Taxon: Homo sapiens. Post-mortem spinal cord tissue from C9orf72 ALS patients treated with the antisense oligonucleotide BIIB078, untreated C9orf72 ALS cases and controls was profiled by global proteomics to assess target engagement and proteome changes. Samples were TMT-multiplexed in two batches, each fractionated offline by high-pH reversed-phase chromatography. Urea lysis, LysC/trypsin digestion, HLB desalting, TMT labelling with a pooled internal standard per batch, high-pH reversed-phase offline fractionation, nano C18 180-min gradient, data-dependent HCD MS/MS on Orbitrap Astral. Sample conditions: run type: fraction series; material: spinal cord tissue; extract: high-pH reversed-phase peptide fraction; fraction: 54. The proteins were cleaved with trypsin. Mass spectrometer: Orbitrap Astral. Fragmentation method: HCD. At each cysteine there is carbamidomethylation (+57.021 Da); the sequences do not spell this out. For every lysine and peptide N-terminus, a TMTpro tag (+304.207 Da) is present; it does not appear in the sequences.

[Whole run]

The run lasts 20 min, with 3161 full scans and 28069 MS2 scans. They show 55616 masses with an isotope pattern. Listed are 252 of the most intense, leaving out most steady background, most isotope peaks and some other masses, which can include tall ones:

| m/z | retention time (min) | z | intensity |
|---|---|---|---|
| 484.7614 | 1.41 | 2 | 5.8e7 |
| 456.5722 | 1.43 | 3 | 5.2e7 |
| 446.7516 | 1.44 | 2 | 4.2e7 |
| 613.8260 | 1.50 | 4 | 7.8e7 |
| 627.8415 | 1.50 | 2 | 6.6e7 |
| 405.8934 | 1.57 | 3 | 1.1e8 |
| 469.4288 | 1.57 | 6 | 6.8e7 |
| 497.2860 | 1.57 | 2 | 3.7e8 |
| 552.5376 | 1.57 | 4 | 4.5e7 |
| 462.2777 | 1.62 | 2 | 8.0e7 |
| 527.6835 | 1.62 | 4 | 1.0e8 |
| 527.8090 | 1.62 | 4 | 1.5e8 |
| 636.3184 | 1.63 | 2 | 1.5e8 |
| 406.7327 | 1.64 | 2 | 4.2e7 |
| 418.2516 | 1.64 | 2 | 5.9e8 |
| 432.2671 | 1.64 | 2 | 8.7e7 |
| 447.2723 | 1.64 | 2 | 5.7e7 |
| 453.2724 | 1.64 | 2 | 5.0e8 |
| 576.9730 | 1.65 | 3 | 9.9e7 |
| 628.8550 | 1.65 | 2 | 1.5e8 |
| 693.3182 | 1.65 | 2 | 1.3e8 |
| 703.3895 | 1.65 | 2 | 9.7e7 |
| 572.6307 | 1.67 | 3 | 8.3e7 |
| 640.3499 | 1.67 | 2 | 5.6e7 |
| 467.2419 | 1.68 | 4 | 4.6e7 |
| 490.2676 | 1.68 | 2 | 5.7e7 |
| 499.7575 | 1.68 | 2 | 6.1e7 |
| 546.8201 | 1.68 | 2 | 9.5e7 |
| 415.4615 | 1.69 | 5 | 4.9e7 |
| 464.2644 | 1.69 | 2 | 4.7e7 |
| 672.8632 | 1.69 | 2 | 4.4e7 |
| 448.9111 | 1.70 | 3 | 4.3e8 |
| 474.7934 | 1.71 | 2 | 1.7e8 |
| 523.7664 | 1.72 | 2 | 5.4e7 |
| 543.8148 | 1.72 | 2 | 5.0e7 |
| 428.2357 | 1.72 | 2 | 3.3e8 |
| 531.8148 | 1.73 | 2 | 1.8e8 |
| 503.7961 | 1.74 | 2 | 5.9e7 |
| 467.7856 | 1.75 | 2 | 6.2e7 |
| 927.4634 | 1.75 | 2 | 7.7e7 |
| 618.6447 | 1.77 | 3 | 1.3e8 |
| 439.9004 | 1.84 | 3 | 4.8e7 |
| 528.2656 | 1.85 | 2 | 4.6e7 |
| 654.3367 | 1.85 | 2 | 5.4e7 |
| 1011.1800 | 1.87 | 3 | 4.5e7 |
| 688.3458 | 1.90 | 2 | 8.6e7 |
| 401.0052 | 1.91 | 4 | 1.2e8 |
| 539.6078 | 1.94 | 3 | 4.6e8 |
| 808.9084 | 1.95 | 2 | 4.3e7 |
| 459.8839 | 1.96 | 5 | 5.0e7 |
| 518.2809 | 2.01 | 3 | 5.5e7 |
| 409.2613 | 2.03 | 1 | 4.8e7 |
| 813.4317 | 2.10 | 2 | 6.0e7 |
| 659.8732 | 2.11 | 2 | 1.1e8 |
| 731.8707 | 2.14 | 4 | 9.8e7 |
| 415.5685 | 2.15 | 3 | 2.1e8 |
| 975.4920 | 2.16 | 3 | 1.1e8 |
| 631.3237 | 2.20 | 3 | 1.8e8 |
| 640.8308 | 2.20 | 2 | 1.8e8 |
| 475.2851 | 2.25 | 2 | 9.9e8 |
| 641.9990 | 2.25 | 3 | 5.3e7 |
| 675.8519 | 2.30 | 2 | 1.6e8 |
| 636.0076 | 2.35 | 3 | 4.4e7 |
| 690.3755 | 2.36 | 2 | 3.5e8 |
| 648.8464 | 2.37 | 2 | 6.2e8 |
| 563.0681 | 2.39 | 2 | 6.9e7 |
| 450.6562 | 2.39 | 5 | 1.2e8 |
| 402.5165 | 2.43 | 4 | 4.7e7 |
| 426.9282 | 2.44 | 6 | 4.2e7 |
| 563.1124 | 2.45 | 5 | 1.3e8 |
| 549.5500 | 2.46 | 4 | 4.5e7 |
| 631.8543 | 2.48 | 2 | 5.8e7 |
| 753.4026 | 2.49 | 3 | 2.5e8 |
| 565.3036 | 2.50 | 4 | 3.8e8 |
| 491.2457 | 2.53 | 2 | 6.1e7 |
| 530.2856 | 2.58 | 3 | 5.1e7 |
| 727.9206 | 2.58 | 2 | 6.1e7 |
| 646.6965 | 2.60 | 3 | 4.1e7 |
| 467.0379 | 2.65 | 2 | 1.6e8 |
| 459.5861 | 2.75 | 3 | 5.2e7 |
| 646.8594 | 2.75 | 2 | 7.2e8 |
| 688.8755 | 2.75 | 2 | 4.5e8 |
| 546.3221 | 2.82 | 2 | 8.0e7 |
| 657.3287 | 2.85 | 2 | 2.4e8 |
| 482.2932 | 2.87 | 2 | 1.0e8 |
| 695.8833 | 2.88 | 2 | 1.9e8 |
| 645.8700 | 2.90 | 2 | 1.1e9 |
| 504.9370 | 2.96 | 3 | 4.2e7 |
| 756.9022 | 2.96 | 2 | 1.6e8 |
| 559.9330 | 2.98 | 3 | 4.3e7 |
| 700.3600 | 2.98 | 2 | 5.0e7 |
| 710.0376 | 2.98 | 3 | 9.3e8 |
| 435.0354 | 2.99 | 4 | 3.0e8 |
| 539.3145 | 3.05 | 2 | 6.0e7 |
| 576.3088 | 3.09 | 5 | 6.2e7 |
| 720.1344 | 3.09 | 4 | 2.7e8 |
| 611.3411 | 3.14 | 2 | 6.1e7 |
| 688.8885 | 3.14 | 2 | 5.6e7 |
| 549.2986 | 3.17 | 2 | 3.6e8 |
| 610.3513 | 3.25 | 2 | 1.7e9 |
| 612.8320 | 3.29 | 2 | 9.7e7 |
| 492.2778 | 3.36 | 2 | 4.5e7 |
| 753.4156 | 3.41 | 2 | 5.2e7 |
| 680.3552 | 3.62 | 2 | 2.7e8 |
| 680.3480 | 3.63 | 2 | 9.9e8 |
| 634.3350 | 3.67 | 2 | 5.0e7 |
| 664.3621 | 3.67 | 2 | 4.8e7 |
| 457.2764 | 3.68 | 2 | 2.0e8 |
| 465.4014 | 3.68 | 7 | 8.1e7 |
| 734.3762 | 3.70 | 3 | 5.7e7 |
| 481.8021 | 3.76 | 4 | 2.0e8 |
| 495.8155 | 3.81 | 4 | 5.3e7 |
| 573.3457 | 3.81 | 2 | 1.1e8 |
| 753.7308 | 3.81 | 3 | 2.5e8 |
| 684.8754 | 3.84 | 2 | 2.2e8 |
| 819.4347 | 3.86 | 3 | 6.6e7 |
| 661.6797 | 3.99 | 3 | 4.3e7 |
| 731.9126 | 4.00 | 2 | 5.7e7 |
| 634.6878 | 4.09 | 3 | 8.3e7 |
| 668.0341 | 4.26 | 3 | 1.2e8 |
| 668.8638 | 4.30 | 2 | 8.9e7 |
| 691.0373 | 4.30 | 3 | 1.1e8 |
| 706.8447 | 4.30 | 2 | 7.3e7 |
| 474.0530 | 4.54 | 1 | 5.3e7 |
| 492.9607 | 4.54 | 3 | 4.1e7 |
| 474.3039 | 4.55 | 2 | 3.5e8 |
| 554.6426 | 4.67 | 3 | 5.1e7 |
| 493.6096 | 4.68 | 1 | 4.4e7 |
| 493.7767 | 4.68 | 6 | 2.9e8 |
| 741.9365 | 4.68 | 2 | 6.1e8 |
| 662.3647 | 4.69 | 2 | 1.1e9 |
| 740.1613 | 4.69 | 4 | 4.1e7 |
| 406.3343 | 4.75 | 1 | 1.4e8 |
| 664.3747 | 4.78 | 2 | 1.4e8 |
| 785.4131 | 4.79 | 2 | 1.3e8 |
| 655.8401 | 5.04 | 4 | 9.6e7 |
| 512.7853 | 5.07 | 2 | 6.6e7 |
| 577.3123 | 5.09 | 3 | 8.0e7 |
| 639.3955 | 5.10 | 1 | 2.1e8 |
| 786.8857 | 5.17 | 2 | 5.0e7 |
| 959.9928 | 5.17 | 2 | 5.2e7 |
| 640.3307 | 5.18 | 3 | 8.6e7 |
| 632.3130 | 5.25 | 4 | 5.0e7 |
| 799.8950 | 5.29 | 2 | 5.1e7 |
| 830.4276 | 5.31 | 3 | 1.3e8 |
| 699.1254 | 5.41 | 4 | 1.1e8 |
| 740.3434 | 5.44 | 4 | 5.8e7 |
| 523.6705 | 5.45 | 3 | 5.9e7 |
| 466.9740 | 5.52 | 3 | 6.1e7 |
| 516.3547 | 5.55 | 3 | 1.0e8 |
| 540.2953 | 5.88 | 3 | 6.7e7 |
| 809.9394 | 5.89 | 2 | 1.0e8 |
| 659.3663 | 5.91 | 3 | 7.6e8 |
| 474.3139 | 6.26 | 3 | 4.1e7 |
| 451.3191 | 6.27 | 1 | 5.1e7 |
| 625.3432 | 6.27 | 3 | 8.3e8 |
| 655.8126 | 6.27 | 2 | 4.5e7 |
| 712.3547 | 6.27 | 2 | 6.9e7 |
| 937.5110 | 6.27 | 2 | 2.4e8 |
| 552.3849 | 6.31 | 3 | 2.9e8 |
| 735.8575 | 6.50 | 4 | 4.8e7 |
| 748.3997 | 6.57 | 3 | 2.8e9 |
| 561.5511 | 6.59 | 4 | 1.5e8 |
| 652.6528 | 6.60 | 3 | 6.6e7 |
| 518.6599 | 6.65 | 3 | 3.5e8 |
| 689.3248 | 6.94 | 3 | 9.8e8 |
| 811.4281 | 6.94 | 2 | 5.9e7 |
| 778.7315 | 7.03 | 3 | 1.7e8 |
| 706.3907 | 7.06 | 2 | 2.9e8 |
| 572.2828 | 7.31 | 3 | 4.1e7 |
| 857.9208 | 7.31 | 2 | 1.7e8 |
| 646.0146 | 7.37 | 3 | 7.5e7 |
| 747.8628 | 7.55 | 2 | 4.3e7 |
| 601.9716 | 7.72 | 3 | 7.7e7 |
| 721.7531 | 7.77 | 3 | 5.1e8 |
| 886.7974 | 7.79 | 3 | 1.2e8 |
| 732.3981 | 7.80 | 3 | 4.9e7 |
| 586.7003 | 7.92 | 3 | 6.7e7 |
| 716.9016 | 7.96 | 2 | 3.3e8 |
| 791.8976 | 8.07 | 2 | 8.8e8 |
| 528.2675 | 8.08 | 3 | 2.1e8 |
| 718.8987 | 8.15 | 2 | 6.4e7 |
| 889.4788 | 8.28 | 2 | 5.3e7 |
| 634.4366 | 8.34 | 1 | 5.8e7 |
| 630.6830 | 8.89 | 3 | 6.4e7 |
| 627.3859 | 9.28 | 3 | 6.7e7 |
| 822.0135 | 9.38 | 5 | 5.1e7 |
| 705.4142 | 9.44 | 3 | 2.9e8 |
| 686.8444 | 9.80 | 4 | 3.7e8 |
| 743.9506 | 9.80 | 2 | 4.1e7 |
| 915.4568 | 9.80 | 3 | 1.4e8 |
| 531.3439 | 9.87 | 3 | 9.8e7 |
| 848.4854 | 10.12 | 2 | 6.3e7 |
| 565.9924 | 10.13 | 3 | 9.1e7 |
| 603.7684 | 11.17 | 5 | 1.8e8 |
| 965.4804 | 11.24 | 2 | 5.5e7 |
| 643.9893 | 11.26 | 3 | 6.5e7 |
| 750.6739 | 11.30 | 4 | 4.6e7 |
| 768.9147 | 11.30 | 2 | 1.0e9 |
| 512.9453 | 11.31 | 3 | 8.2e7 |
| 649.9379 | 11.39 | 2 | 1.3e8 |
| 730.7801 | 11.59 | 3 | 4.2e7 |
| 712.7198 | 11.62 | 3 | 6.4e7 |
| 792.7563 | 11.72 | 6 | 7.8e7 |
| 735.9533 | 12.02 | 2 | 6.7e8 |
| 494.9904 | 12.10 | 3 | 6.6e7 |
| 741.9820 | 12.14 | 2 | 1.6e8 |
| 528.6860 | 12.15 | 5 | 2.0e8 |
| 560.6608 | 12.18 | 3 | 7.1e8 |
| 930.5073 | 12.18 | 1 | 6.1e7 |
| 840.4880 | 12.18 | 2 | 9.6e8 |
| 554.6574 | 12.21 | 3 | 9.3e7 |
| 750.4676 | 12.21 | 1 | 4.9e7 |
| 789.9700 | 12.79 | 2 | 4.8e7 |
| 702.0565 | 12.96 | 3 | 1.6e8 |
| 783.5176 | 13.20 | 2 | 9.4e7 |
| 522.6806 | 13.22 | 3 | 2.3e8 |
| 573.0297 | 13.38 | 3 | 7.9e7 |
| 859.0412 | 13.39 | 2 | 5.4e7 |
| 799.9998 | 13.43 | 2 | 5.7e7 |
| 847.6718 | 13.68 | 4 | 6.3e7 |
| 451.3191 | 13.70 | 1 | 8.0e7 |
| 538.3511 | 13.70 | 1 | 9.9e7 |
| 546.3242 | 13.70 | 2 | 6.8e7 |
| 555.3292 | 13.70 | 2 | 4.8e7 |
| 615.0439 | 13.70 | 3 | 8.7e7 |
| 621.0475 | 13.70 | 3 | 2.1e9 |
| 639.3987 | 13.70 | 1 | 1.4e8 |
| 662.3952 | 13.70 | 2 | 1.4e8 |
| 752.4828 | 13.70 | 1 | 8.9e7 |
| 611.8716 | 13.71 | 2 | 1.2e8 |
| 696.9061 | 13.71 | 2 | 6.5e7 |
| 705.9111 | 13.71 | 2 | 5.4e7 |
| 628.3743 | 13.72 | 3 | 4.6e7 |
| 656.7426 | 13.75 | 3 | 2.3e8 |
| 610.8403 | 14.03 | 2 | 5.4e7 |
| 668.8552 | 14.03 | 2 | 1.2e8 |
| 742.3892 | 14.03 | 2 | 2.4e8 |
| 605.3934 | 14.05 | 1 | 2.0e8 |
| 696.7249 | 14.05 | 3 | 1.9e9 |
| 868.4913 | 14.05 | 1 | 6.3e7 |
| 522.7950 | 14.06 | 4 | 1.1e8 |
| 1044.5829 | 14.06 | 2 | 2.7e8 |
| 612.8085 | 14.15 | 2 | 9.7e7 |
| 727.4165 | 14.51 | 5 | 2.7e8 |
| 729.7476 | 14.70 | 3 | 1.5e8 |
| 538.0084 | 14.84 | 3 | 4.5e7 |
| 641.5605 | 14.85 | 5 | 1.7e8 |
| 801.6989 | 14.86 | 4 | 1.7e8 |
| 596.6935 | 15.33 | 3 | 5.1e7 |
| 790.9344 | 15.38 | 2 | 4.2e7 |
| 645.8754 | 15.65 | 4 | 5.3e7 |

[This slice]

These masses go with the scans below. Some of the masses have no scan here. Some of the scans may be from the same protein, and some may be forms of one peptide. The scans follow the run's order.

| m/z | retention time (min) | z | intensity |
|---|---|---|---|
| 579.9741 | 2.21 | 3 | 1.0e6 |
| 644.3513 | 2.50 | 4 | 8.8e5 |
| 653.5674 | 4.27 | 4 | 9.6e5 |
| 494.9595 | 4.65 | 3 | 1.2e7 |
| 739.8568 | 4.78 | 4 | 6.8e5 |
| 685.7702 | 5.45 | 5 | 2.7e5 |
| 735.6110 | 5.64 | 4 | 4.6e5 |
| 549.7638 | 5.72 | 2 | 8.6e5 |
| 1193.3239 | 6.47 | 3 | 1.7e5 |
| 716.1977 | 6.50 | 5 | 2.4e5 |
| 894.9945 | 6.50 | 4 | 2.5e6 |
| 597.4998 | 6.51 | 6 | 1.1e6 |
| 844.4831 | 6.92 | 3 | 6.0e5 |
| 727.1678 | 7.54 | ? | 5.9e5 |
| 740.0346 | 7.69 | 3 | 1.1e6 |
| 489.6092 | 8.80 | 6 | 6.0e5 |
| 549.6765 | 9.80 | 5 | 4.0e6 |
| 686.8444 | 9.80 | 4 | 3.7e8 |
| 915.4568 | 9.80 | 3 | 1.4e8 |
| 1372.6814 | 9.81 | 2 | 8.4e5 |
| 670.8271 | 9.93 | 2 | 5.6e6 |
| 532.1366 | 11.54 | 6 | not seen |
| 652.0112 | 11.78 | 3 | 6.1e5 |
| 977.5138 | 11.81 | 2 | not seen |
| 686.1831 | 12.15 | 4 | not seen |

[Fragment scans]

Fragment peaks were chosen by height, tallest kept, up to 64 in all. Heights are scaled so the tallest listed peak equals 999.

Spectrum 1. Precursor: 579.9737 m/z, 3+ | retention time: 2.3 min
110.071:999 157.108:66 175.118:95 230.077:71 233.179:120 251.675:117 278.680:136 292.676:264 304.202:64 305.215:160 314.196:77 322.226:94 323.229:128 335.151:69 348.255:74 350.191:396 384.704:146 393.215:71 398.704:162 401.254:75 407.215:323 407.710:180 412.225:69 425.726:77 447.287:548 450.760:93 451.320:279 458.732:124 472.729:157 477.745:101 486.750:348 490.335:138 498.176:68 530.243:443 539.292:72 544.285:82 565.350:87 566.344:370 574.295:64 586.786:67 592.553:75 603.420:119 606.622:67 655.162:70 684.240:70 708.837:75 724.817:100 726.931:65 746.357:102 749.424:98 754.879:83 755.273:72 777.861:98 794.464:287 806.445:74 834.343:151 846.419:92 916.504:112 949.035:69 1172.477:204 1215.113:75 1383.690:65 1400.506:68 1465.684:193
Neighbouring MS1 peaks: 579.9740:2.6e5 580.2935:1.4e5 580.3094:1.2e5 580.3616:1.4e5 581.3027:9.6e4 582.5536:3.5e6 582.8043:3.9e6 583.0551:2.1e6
ID: AAHDNMDIDK (0.99)
Peak identities: y1 (451.320); y2 (566.344); y4 (794.464); b2 (447.287); b3^2 (292.676); b4^2 (350.191); b5^2 (407.215); b6^2 (472.729); b7^2 (530.243); b8^2 (586.786); a1 (348.255); prec-17^3 (574.295); internal DN (230.077); internal HDNM (498.176); imm(H) (110.071); cleaved tag (305.215)

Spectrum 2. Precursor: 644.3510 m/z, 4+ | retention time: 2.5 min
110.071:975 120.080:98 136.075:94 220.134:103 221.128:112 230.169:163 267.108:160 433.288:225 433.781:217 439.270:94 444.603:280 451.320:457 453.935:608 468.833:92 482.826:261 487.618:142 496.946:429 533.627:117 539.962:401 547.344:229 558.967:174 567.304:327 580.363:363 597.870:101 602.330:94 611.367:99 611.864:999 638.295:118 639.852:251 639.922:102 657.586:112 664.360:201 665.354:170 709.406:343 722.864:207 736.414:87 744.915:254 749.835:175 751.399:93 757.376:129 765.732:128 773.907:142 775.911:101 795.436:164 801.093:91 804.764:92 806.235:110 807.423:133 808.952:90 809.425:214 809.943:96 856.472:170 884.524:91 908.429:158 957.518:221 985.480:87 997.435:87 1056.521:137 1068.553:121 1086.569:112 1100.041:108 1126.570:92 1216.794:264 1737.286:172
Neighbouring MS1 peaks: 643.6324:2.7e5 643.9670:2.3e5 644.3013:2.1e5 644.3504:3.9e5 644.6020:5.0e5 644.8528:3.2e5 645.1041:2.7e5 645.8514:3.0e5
ID: QKVEEHEETFEEK (0.99)
Peak identities: y1 (451.320); y2 (580.363); y3 (709.406); y4 (856.472); y5 (957.518); y6 (1086.569); b2^2 (433.288); b3^2 (482.826); b4^2 (547.344); b5^2 (611.864); b6^3 (453.935); b7^2 (744.915); b7^3 (496.946); b8^2 (809.425); b8^3 (539.962); y6-18 (1068.553); b7-17^2 (736.414); prec-18^4 (639.852); internal EH (267.108); imm(H) (110.071); imm(F) (120.080)

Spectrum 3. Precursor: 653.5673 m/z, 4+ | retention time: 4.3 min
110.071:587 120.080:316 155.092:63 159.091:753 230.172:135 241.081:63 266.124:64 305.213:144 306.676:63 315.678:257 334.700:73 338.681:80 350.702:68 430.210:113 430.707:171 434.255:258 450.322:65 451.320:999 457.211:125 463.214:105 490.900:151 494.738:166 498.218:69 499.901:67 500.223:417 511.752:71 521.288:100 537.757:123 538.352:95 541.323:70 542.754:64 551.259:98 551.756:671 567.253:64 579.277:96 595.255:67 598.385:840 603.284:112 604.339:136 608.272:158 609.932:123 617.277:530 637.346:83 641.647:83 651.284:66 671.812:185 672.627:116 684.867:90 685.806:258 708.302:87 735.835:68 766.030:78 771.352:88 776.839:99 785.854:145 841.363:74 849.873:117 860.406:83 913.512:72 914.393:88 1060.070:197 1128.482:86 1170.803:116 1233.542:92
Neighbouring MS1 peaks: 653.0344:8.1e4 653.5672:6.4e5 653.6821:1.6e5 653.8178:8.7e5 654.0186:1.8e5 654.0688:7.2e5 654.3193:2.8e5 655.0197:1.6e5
ID: ESHSDQNMHQAEEWFK (0.99)
Peak identities: y1 (451.320); y2 (598.385); y4 (913.512); b1 (434.255); b2 (521.288); b5 (860.406); b5^2 (430.707); b6^2 (494.738); b7^2 (551.756); b8 (1233.542); b8^2 (617.277); b9^2 (685.806); b10^3 (500.223); b12^2 (849.873); b13^2 (914.393); b13^3 (609.932); b7-18^2 (542.754); b8-18^2 (608.272); b11-17^2 (776.839); b12-17^2 (841.363); internal HQ (266.124); imm(H) (110.071); imm(F) (120.080); imm(W) (159.091); cleaved tag (305.213)

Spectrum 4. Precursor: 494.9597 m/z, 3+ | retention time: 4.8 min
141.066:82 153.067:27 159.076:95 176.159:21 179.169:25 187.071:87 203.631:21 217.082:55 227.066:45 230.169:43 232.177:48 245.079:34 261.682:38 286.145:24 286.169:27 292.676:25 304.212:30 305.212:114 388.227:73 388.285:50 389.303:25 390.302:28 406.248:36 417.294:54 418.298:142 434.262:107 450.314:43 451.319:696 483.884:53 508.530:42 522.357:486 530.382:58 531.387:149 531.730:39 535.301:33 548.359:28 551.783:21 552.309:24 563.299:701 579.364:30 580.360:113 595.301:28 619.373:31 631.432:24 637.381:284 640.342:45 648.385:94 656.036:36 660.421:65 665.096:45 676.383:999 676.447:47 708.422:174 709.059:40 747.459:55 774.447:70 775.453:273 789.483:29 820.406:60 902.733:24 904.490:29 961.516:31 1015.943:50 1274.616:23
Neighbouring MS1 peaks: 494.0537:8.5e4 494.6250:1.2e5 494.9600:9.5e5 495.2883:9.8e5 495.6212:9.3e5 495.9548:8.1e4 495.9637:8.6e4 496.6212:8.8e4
ID: EELVADAK (0.99)
Peak identities: y1 (451.319); y2 (522.357); y2^2 (261.682); y3 (637.381); y4 (708.422); b2 (563.299); b3 (676.383); b4 (775.453); b6 (961.516); y3-18 (619.373); y5-18 (789.483); a2 (535.301); a3 (648.385); a4 (747.459); internal AD-28 (159.076); internal AD (187.071); cleaved tag (305.212)

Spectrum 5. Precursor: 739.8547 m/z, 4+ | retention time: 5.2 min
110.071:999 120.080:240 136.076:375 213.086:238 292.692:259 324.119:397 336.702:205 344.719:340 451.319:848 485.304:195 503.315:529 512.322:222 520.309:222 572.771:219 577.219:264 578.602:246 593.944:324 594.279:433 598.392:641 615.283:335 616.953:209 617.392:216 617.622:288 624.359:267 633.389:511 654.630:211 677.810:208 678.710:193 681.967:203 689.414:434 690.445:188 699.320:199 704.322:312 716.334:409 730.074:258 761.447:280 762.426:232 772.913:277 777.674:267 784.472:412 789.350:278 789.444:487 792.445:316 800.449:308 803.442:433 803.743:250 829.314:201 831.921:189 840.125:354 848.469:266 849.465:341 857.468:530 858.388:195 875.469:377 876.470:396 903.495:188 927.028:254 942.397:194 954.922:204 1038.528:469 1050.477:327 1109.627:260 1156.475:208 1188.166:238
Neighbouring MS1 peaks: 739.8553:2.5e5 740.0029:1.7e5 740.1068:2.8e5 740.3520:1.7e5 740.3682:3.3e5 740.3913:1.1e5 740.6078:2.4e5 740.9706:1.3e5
Compared with scan 3, this peptide measures about 345.15 Da heavier. Shared peaks include scan 3's y1 and y2. Shifted by that mass, divided by the ion's charge: that scan's b9^2 to 858.388 (b12^2 here), b10^3 to 615.283 (b13^3 here).
ID: SQLESHSDQN(deam)M(ox)HQAEEWFK (0.80) or SQLESHSDQ(deam)NM(ox)HQAEEWFK (0.10)
The site of the modification is ambiguous.
Peak identities under the best match: y1 (451.319); y2 (598.392); y3 (784.472); b2 (520.309); b3 (633.389); b4 (762.426); b5 (849.465); b10^2 (716.334); b12^2 (858.388); b13^3 (615.283); b15^3 (681.967); imm(H) (110.071); imm(F) (120.080)

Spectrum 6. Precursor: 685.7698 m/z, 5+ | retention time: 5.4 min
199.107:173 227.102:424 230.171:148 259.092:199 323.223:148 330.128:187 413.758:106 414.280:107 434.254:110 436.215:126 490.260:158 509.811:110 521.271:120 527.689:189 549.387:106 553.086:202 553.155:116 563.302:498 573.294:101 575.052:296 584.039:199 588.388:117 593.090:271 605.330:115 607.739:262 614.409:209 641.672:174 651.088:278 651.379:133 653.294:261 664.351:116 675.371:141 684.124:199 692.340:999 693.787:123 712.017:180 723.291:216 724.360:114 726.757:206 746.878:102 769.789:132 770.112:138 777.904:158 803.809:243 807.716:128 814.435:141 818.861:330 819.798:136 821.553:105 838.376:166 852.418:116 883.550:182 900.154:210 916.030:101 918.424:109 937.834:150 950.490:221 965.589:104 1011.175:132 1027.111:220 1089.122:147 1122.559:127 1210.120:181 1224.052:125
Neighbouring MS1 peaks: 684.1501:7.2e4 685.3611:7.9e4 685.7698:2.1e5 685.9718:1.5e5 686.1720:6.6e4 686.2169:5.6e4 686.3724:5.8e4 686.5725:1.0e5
ID: EEEPEAEEEEVAAKKS(ph)PVK (0.50)
Peak identities: y4 (814.435); y7^3 (584.039); y11^3 (726.757); y12^3 (769.789); b1 (434.254); b2 (563.302); b3 (692.340); b5 (918.424); a3 (664.351); internal EAE (330.128)

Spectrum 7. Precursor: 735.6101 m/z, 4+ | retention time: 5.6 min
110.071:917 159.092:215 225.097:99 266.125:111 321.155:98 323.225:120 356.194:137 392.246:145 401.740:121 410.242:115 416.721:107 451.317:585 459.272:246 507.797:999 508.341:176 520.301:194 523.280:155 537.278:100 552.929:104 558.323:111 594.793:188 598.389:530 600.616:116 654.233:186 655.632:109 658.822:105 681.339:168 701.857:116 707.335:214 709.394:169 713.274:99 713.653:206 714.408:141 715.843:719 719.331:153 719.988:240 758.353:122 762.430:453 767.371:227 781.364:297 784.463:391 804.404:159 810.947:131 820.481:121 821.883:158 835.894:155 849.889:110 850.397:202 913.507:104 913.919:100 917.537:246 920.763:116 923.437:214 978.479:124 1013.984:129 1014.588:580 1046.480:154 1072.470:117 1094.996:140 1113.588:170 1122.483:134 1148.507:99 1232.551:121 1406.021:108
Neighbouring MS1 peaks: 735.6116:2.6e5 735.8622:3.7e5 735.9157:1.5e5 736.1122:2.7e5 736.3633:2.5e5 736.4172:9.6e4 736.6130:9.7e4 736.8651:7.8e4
Compared with scan 3, the neutral mass is about 328.17 Da heavier. Shared peaks include scan 3's y1, y2 and y4. Moved by the same mass, divided by the ion's charge: scan 3's b1 to 762.430 (b4 here), b5^2 to 594.793 (b8^2 here), b6^2 to 658.822 (b9^2 here), b7^2 to 715.843 (b10^2 here), b8^2 to 781.364 (b11^2 here).
ID: SQLESHSDQNMHQAEEWFK (0.99)
Peak identities: y1 (451.317); y2 (598.389); y3 (784.463); y4 (913.507); y6 (1113.588); b1 (392.246); b2 (520.301); b4 (762.430); b7^2 (537.278); b8^2 (594.793); b9^2 (658.822); b10^2 (715.843); b11^2 (781.364); b12^2 (849.889); b13^2 (913.919); b16^3 (719.331); y8-17^2 (681.339); b10-17^2 (707.335); internal SH (225.097); internal HQ (266.125); imm(H) (110.071); imm(W) (159.092); b12^2 isotope (850.397)

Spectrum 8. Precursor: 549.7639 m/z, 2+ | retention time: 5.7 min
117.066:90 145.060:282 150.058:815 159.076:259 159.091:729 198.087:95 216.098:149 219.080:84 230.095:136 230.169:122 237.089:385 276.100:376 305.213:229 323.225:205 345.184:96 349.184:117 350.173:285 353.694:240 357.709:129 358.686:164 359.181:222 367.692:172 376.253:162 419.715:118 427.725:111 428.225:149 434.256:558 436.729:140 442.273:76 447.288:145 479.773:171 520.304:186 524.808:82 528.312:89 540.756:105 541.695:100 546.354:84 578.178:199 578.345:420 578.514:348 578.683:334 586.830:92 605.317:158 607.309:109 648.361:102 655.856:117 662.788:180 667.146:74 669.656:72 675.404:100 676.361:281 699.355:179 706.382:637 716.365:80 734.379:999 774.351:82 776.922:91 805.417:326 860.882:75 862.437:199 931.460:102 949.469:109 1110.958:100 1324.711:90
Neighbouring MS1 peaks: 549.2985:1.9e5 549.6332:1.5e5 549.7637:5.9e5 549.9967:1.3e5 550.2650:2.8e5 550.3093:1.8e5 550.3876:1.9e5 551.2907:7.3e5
ID: ENWAGSM (0.95)
Peak identities: y1 (150.058); y2 (237.089); b1 (434.256); b3 (734.379); b4 (805.417); b5 (862.437); b6 (949.469); y2-18 (219.080); y3-18 (276.100); b3-18 (716.365); b6-18 (931.460); a2 (520.304); a3 (706.382); prec-18^2 (540.756); internal GS-28 (117.066); internal GS (145.060); internal AGS-18 (198.087); internal AGS (216.098); imm(W) (159.091); cleaved tag (305.213)

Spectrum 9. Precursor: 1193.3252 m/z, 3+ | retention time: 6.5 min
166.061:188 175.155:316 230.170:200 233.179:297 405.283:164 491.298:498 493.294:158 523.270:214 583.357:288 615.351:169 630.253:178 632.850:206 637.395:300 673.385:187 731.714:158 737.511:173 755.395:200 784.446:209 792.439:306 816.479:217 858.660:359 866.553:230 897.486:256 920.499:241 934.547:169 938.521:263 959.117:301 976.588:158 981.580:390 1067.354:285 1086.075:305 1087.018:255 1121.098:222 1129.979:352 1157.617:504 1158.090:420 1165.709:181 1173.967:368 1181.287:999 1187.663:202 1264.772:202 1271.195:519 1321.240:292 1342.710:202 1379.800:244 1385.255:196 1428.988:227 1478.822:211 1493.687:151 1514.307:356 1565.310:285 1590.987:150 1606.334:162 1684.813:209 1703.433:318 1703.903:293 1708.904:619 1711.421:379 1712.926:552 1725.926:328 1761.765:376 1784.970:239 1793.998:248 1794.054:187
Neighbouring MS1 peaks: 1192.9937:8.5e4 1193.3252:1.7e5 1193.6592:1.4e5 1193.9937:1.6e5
ID: KEDIAVN(deam)GEVEGKEEVEQETK (0.98)
Peak identities: y5 (938.521); y10 (1784.970); y15^2 (1157.617); b1 (737.511); b2 (866.553); b3 (981.580); b3^2 (491.298); b5 (1165.709); b5^2 (583.357); b6 (1264.772); b7 (1379.800); b11 (1793.998); b11^2 (897.486); b15^2 (1271.195); b17^2 (1385.255); y4-17 (792.439); y5-18 (920.499); prec-17^3 (1187.663)

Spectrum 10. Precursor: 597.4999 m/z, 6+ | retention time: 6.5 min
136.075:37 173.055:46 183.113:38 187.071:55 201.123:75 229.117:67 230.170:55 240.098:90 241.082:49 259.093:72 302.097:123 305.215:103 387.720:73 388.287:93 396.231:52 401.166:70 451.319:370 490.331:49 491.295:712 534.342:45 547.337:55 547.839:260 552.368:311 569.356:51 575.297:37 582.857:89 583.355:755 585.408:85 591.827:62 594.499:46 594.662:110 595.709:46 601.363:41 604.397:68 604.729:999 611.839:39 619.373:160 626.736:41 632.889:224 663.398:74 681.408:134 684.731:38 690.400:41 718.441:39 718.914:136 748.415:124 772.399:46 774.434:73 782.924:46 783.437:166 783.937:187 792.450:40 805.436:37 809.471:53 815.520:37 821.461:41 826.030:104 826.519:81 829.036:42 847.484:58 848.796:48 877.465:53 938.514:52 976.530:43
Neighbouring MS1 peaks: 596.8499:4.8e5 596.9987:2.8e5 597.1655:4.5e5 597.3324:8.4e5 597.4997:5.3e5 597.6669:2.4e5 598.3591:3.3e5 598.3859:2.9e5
ID: KEDIAVN(deam)GEVEGKEEVEQETK at M+2 (0.90)
Peak identities: y1 (451.319); y2 (552.368); y3 (681.408); y4 (809.471); y5 (938.514); b3^2 (491.295); b4^2 (547.839); b5^2 (583.355); b6^2 (632.889); b7^2 (690.400); b8^2 (718.914); b9^2 (783.437); y3-18 (663.398); y4-17 (792.450); y4-18^2 (396.231); y7-17^2 (575.297); b9-18^2 (774.434); internal N(deam)G (173.055); internal GE (187.071); internal DI-28 (201.123); internal DI (229.117); internal EE-18 (241.082); internal EE (259.093); internal N(deam)GE (302.097); internal VN(deam)GE (401.166); internal GK (490.331); internal EGK-18 (601.363); internal EGK (619.373); internal VEGK (718.441); internal EGKE (748.415); cleaved tag (305.215); b9^2 isotope (783.937)

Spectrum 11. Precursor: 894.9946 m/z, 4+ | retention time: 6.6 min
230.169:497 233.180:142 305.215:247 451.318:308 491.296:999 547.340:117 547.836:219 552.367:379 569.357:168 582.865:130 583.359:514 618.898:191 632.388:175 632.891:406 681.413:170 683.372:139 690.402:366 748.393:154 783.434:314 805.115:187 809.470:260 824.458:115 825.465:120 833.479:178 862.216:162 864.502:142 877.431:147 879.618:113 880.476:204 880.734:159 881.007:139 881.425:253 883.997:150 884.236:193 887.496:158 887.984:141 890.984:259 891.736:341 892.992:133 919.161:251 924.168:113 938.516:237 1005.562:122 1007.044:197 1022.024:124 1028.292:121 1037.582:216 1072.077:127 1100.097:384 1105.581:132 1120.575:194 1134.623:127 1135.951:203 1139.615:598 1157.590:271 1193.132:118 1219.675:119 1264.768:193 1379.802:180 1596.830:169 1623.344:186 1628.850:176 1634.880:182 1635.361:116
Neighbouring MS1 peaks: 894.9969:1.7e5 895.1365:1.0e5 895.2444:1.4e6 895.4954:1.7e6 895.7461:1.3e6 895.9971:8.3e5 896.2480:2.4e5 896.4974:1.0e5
Compared with scan 9, this peptide measures about 1.00 Da lighter. Shared peaks include scan 9's b3^2, b5^2, b6 and y5.
ID: KEDIAVNGEVEGKEEVEQETK (0.99)
Peak identities: y1 (451.318); y2 (552.367); y3 (681.413); y4 (809.470); y5 (938.516); y6 (1037.582); y9^2 (864.502); y10^2 (892.992); y12^2 (1007.044); y14^2 (1100.097); b3^2 (491.296); b4^2 (547.836); b5^2 (583.359); b6 (1264.768); b6^2 (632.891); y10-18^2 (883.997); b11-18^2 (887.984); cleaved tag (305.215)

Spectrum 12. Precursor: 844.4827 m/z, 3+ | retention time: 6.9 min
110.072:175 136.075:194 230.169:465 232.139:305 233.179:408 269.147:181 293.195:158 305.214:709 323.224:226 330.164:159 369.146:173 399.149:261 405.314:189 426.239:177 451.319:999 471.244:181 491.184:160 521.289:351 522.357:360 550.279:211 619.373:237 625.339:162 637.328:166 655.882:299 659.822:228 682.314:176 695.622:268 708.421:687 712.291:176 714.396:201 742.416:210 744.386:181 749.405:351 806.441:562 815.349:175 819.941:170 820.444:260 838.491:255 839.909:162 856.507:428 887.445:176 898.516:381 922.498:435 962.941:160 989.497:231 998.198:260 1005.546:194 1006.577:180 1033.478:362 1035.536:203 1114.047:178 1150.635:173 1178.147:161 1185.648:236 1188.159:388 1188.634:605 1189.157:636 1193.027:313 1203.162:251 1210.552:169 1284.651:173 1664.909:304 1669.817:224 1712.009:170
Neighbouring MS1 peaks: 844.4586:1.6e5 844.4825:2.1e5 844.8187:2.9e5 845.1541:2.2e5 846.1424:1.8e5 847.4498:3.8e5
Compared with scan 4, this peptide measures about 1048.57 Da heavier. Shared peaks include scan 4's y1, y2 and y4.
ID: SEEVATKEELVADAK (0.99)
Peak identities: y1 (451.319); y2 (522.357); y4 (708.421); y10 (1712.009); y10^2 (856.507); b2 (521.289); b4 (749.405); b5 (820.444); b9^2 (806.441); b13^2 (1005.546); y3-18 (619.373); internal EELV (471.244); cleaved tag (305.214)

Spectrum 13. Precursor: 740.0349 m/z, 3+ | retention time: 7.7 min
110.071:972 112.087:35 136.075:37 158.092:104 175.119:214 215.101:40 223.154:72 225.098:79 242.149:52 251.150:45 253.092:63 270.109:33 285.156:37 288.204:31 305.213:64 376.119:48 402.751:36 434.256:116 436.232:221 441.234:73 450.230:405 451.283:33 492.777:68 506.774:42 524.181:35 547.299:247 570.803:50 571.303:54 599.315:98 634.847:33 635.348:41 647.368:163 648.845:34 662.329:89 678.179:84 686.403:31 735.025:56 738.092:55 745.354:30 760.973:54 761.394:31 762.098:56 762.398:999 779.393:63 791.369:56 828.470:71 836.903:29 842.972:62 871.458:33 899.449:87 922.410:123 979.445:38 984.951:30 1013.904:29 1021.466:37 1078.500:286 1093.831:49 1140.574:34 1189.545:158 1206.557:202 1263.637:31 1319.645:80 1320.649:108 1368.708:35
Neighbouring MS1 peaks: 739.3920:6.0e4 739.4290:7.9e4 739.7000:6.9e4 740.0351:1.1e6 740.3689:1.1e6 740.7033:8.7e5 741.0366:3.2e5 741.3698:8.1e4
ID: ENVDHIQGVMEDMQLR (0.99)
Peak identities: y1 (175.119); y2 (288.204); y4 (547.299); y5 (662.329); y6 (791.369); y7 (922.410); y8 (1021.466); y9 (1078.500); y10 (1206.557); y11 (1319.645); b1 (434.256); b3 (647.368); b4 (762.398); b5 (899.449); b5^2 (450.230); b6^2 (506.774); b7^2 (570.803); b8^2 (599.315); b9^2 (648.845); y1-17 (158.092); y10-17 (1189.545); a5 (871.458); internal VD (215.101); internal HI-28 (223.154); internal DH-28 (225.098); internal IQ (242.149); internal HI (251.150); internal DH (253.092); internal QGV (285.156); internal MED (376.119); internal HIQG (436.232); imm(H) (110.071); imm(R-17) (112.087); cleaved tag (305.213); b7^2 isotope (571.303); y11 isotope (1320.649)

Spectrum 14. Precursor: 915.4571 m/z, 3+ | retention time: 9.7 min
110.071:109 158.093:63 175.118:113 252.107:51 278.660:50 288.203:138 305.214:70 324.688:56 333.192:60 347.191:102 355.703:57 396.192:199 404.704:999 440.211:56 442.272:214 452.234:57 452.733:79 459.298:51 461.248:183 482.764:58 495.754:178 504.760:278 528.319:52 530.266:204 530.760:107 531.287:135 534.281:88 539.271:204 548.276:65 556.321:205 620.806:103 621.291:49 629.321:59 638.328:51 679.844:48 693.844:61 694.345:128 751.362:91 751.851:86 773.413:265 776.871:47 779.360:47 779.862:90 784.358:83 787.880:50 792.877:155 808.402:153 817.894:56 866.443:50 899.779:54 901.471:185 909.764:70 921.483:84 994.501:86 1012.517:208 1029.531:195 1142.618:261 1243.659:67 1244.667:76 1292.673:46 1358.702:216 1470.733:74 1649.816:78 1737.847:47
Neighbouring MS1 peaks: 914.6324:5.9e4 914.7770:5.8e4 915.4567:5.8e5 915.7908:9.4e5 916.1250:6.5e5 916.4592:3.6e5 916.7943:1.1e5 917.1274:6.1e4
ID: HNHDLSSYQDTIQQLENELR (0.99)
Peak identities: y1 (175.118); y2 (288.203); y4 (531.287); y6 (773.413); y7 (901.471); y8 (1029.531); y9 (1142.618); y10 (1243.659); y11 (1358.702); y11^2 (679.844); y13 (1649.816); b1 (442.272); b2 (556.321); b2^2 (278.660); b3^2 (347.191); b4 (808.402); b4^2 (404.704); b5 (921.483); b5^2 (461.248); b6^2 (504.760); b7^2 (548.276); b9^2 (693.844); b10^2 (751.362); y1-17 (158.093); y8-17 (1012.517); b4-17^2 (396.192); b5-18^2 (452.234); b5-17^2 (452.733); b6-18^2 (495.754); b7-18^2 (539.271); b8-18^2 (620.806); b8-17^2 (621.291); b11-18^2 (792.877); a2 (528.319); prec-17^3 (909.764); internal NH (252.107); imm(H) (110.071); cleaved tag (305.214); y10 isotope (1244.667)

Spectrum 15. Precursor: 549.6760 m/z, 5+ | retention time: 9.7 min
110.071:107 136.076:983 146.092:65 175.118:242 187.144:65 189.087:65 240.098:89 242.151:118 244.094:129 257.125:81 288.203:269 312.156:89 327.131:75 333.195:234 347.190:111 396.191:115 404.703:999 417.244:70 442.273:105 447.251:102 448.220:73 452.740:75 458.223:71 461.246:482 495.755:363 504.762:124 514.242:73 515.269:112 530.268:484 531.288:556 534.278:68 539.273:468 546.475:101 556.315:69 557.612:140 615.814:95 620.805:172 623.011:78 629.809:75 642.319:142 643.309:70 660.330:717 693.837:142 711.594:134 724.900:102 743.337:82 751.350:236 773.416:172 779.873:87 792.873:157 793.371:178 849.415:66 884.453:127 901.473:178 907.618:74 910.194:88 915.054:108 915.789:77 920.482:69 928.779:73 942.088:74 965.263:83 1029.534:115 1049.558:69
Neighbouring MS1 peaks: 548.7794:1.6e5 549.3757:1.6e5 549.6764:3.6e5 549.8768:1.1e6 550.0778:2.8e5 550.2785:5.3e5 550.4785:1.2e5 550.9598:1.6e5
The same neutral mass as scan 14, at another charge and at about the same time. Recurring here: that scan's b9^2, b10^2, y1, y2, y4, y6, y7 and y8.
ID: HNHDLSSYQDTIQQLENELR (0.99)
Peak identities: y1 (175.118); y2 (288.203); y3 (417.244); y4 (531.288); y5 (660.330); y6 (773.416); y7 (901.473); y8 (1029.534); y8^2 (515.269); b1 (442.273); b2 (556.315); b3^2 (347.190); b4^2 (404.703); b5^2 (461.246); b6^2 (504.762); b8^2 (629.809); b9^2 (693.837); b10^2 (751.350); y5-18 (642.319); y5-17 (643.309); y7-17 (884.453); b4-17^2 (396.191); b6-18^2 (495.755); b7-18^2 (539.273); b8-18^2 (620.805); b11-18^2 (792.873); b12-18^2 (849.415); internal IQ (242.151); internal QD (244.094); internal QQ (257.125); internal QDTI (458.223); imm(H) (110.071); imm(Y) (136.076); b11-18^2 isotope (793.371)

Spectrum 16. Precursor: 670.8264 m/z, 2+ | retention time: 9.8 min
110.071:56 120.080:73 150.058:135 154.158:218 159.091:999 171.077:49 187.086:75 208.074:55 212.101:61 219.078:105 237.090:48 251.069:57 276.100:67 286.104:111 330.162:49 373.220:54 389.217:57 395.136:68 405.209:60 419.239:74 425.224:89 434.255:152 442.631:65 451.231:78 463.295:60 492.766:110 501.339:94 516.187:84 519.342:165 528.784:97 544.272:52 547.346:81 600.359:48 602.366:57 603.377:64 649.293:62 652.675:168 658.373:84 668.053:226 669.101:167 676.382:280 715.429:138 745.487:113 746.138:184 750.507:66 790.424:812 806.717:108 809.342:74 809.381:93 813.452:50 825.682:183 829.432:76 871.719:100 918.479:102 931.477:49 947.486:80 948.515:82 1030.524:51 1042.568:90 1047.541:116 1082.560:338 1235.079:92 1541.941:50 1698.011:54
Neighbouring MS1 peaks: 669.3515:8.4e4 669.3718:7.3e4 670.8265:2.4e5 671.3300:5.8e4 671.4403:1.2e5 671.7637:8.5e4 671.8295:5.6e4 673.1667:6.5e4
Relative to scan 8, this peptide measures about 242.12 Da heavier. Shared peaks include scan 8's b1, y1 and y2. Moved by the same mass: scan 8's b4 to 1047.541 (b6 here).
ID: ELENWAGSM (0.99)
Peak identities: y1 (150.058); y2 (237.090); b1 (434.255); b2 (547.346); b3 (676.382); b4 (790.424); b6 (1047.541); y2-18 (219.078); y3-18 (276.100); b3-18 (658.373); b6-17 (1030.524); a2 (519.342); imm(W) (159.091)

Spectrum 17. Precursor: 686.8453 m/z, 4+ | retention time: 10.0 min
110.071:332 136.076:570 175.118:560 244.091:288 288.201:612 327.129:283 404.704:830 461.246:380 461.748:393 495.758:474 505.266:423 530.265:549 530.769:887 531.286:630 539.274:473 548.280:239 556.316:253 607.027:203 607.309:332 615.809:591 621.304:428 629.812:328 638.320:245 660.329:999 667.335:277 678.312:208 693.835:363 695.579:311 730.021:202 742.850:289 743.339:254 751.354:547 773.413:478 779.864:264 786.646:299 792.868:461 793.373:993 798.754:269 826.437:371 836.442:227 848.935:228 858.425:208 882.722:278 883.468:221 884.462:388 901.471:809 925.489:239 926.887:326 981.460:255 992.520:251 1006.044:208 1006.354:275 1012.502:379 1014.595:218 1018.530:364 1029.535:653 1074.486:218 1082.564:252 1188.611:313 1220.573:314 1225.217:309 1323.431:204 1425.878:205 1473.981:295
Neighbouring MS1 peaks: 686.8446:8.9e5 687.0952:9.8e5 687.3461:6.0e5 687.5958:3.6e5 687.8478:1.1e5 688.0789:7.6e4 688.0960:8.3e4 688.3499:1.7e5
Same neutral mass as scan 14, at another charge and at about the same time. The peaks in common include that scan's b9^2, b10^2, y1, y2, y4, y6, y7 and y8.
ID: HNHDLSSYQDTIQQLENELR (0.99)
Peak identities: y1 (175.118); y2 (288.201); y4 (531.286); y5 (660.329); y6 (773.413); y7 (901.471); y8 (1029.535); b2 (556.316); b4^2 (404.704); b5^2 (461.246); b7^2 (548.280); b8^2 (629.812); b9^2 (693.835); b10^2 (751.354); b12^2 (858.425); y7-18 (883.468); y8-17 (1012.502); b6-18^2 (495.758); b7-18^2 (539.274); b8-17^2 (621.304); b11-18^2 (792.868); b18-17^2 (1220.573); internal QD (244.091); imm(H) (110.071); imm(Y) (136.076); b5^2 isotope (461.748)

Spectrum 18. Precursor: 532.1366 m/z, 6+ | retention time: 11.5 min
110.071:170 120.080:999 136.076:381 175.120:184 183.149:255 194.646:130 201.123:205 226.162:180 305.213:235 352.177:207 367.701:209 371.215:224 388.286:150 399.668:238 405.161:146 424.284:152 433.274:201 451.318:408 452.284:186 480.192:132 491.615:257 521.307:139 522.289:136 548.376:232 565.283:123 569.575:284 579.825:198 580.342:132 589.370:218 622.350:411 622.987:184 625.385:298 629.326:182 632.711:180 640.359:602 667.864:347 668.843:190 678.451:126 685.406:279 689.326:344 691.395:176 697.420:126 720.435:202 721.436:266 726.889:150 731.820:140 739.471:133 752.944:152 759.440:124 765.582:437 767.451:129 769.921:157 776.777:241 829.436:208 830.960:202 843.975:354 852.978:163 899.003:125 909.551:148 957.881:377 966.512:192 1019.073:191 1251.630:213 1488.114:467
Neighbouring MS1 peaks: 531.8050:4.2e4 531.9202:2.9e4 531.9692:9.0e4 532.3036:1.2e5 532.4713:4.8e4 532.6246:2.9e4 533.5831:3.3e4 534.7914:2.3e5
ID: FSTFAGSITGPLYTHRPPITISSK at M+1 (0.45)
Peak identities: y1 (451.318); y1^2 (226.162); y3 (625.385); y10^2 (720.435); y16^3 (691.395); b1 (452.284); b3 (640.359); y4-17 (721.436); y12-17^2 (843.975); b2-18 (521.307); b3-18 (622.350); a1 (424.284); imm(H) (110.071); imm(F) (120.080); imm(Y) (136.076); cleaved tag (305.213)

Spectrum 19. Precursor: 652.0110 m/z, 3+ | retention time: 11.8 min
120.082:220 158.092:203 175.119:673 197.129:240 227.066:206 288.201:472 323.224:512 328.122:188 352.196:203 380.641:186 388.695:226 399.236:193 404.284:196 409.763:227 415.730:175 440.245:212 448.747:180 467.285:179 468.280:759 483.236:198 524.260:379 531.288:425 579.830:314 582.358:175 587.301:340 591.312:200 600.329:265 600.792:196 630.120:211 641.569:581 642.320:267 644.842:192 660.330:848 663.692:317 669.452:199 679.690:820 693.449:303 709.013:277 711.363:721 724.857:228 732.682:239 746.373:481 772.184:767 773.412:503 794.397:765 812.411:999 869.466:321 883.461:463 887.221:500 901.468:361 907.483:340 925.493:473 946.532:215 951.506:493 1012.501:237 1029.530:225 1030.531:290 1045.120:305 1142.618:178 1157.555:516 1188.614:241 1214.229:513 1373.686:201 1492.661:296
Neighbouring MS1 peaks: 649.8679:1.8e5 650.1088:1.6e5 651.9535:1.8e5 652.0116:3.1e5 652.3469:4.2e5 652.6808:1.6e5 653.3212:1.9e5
Against scan 15, this peptide measures about 790.33 Da lighter. Shared peaks include scan 15's y1, y2, y4, y5, y6, y7 and y8.
ID: YQDTIQQLENELR (0.99)
Peak identities: y1 (175.119); y2 (288.201); y4 (531.288); y5 (660.330); y6 (773.412); y7 (901.468); y8 (1029.530); y9 (1142.618); b1 (468.280); b3 (711.363); b4 (812.411); b5 (925.493); y1-17 (158.092); y3-18 (399.236); y5-18 (642.320); y7-18 (883.461); y8-17 (1012.501); b4-18 (794.397); b5-18 (907.483); y8 isotope (1030.531)

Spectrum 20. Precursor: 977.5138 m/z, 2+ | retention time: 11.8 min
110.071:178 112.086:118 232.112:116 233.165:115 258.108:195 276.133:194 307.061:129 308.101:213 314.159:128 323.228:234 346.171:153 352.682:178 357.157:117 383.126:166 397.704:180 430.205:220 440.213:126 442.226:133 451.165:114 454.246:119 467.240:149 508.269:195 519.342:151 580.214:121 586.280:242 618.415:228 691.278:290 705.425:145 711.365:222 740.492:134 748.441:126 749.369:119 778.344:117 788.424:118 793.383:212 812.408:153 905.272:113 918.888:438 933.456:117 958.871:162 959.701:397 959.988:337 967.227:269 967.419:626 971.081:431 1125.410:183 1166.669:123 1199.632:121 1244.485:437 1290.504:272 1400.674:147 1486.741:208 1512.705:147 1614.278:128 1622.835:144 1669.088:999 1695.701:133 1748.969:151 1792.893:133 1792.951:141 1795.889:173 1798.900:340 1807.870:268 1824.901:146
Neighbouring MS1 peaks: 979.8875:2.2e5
ID: YQDTIQQLENELR (0.40)
Peak identities: y12 (1486.741); b3 (711.365); b4 (812.408); imm(R-17) (112.086)

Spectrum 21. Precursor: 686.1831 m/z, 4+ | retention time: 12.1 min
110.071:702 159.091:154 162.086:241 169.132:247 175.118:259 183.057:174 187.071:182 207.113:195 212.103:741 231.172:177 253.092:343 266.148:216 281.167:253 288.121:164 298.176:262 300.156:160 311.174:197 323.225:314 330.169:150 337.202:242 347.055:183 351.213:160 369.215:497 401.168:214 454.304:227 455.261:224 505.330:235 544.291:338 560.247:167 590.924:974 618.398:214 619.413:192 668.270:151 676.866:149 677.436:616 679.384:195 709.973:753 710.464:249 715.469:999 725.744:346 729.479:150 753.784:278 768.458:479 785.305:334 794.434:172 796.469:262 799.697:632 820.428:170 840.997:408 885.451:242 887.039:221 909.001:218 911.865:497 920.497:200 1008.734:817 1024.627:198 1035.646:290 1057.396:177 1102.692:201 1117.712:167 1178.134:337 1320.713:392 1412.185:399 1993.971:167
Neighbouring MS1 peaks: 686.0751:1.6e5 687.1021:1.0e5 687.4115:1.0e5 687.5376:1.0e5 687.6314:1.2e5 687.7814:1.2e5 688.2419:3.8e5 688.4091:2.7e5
ID: TVPLPNVPSIALPSKPAK (0.50)
Peak identities: y3 (619.413); y6^2 (618.398); y8^2 (710.464); b2 (505.330); b4 (715.469)

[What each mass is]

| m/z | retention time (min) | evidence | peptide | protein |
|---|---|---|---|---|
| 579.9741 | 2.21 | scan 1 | AAHDNMDIDK | CHMP4B (or a close relative) |
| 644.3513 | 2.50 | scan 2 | QKVEEHEETFEEK | NEFM |
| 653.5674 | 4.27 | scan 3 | ESHSDQNMHQAEEWFK | NEFM |
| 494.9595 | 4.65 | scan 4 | EELVADAK | NEFM |
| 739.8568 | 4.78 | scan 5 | SQLESHSDQN(deam)M(ox)HQAEEWFK (site uncertain) | NEFM |
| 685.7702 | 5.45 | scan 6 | EEEPEAEEEEVAAKKS(ph)PVK (uncertain) | NEFM, if the peptide is right |
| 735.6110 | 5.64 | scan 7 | SQLESHSDQNMHQAEEWFK | NEFM |
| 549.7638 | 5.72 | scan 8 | ENWAGSM | CHMP4B |
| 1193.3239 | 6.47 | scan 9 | KEDIAVN(deam)GEVEGKEEVEQETK | NEFM |
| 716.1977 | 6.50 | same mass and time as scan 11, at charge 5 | KEDIAVNGEVEGKEEVEQETK | NEFM |
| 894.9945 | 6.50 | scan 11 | KEDIAVNGEVEGKEEVEQETK | NEFM |
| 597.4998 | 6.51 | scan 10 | KEDIAVN(deam)GEVEGKEEVEQETK at M+2 | NEFM |
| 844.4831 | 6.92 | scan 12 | SEEVATKEELVADAK | NEFM |
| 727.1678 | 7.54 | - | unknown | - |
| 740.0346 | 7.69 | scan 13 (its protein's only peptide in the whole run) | ENVDHIQGVMEDMQLR | SESTD1 (rests on one peptide) |
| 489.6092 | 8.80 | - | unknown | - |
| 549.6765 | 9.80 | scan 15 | HNHDLSSYQDTIQQLENELR | NEFM |
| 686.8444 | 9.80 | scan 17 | HNHDLSSYQDTIQQLENELR | NEFM |
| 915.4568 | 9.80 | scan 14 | HNHDLSSYQDTIQQLENELR | NEFM |
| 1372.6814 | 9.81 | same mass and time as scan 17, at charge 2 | HNHDLSSYQDTIQQLENELR | NEFM |
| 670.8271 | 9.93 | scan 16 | ELENWAGSM | CHMP4B |
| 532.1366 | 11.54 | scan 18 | FSTFAGSITGPLYTHRPPITISSK at M+1 (only a guess) | NEFM, if the peptide is right |
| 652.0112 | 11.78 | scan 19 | YQDTIQQLENELR | NEFM |
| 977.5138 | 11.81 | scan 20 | YQDTIQQLENELR (only a guess) | NEFM, if the peptide is right |
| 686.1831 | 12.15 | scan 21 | TVPLPNVPSIALPSKPAK (uncertain) | CHMP4B (or a close relative), if the peptide is right |

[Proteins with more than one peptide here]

- Scans 1, 8 and 16: 3 peptides of Charged multivesicular body protein 4b (CHMP4B, Q9H444). These scans cover residues 118-127 and 216-224 of its 224 residues. 1 of the peptides could also come from a close relative. Scan 21 may belong here too.
- Scans 2, 3, 4, 5, 7, 9, 10, 11, 12, 14, 15, 17 and 19: 8 peptides of Neurofilament medium polypeptide (NEFM, P07197). These scans cover residues 275-293, 352-371, 592-606, 797-817 and 881-893 of its 916 residues. Scans 6, 18 and 20 may belong here too.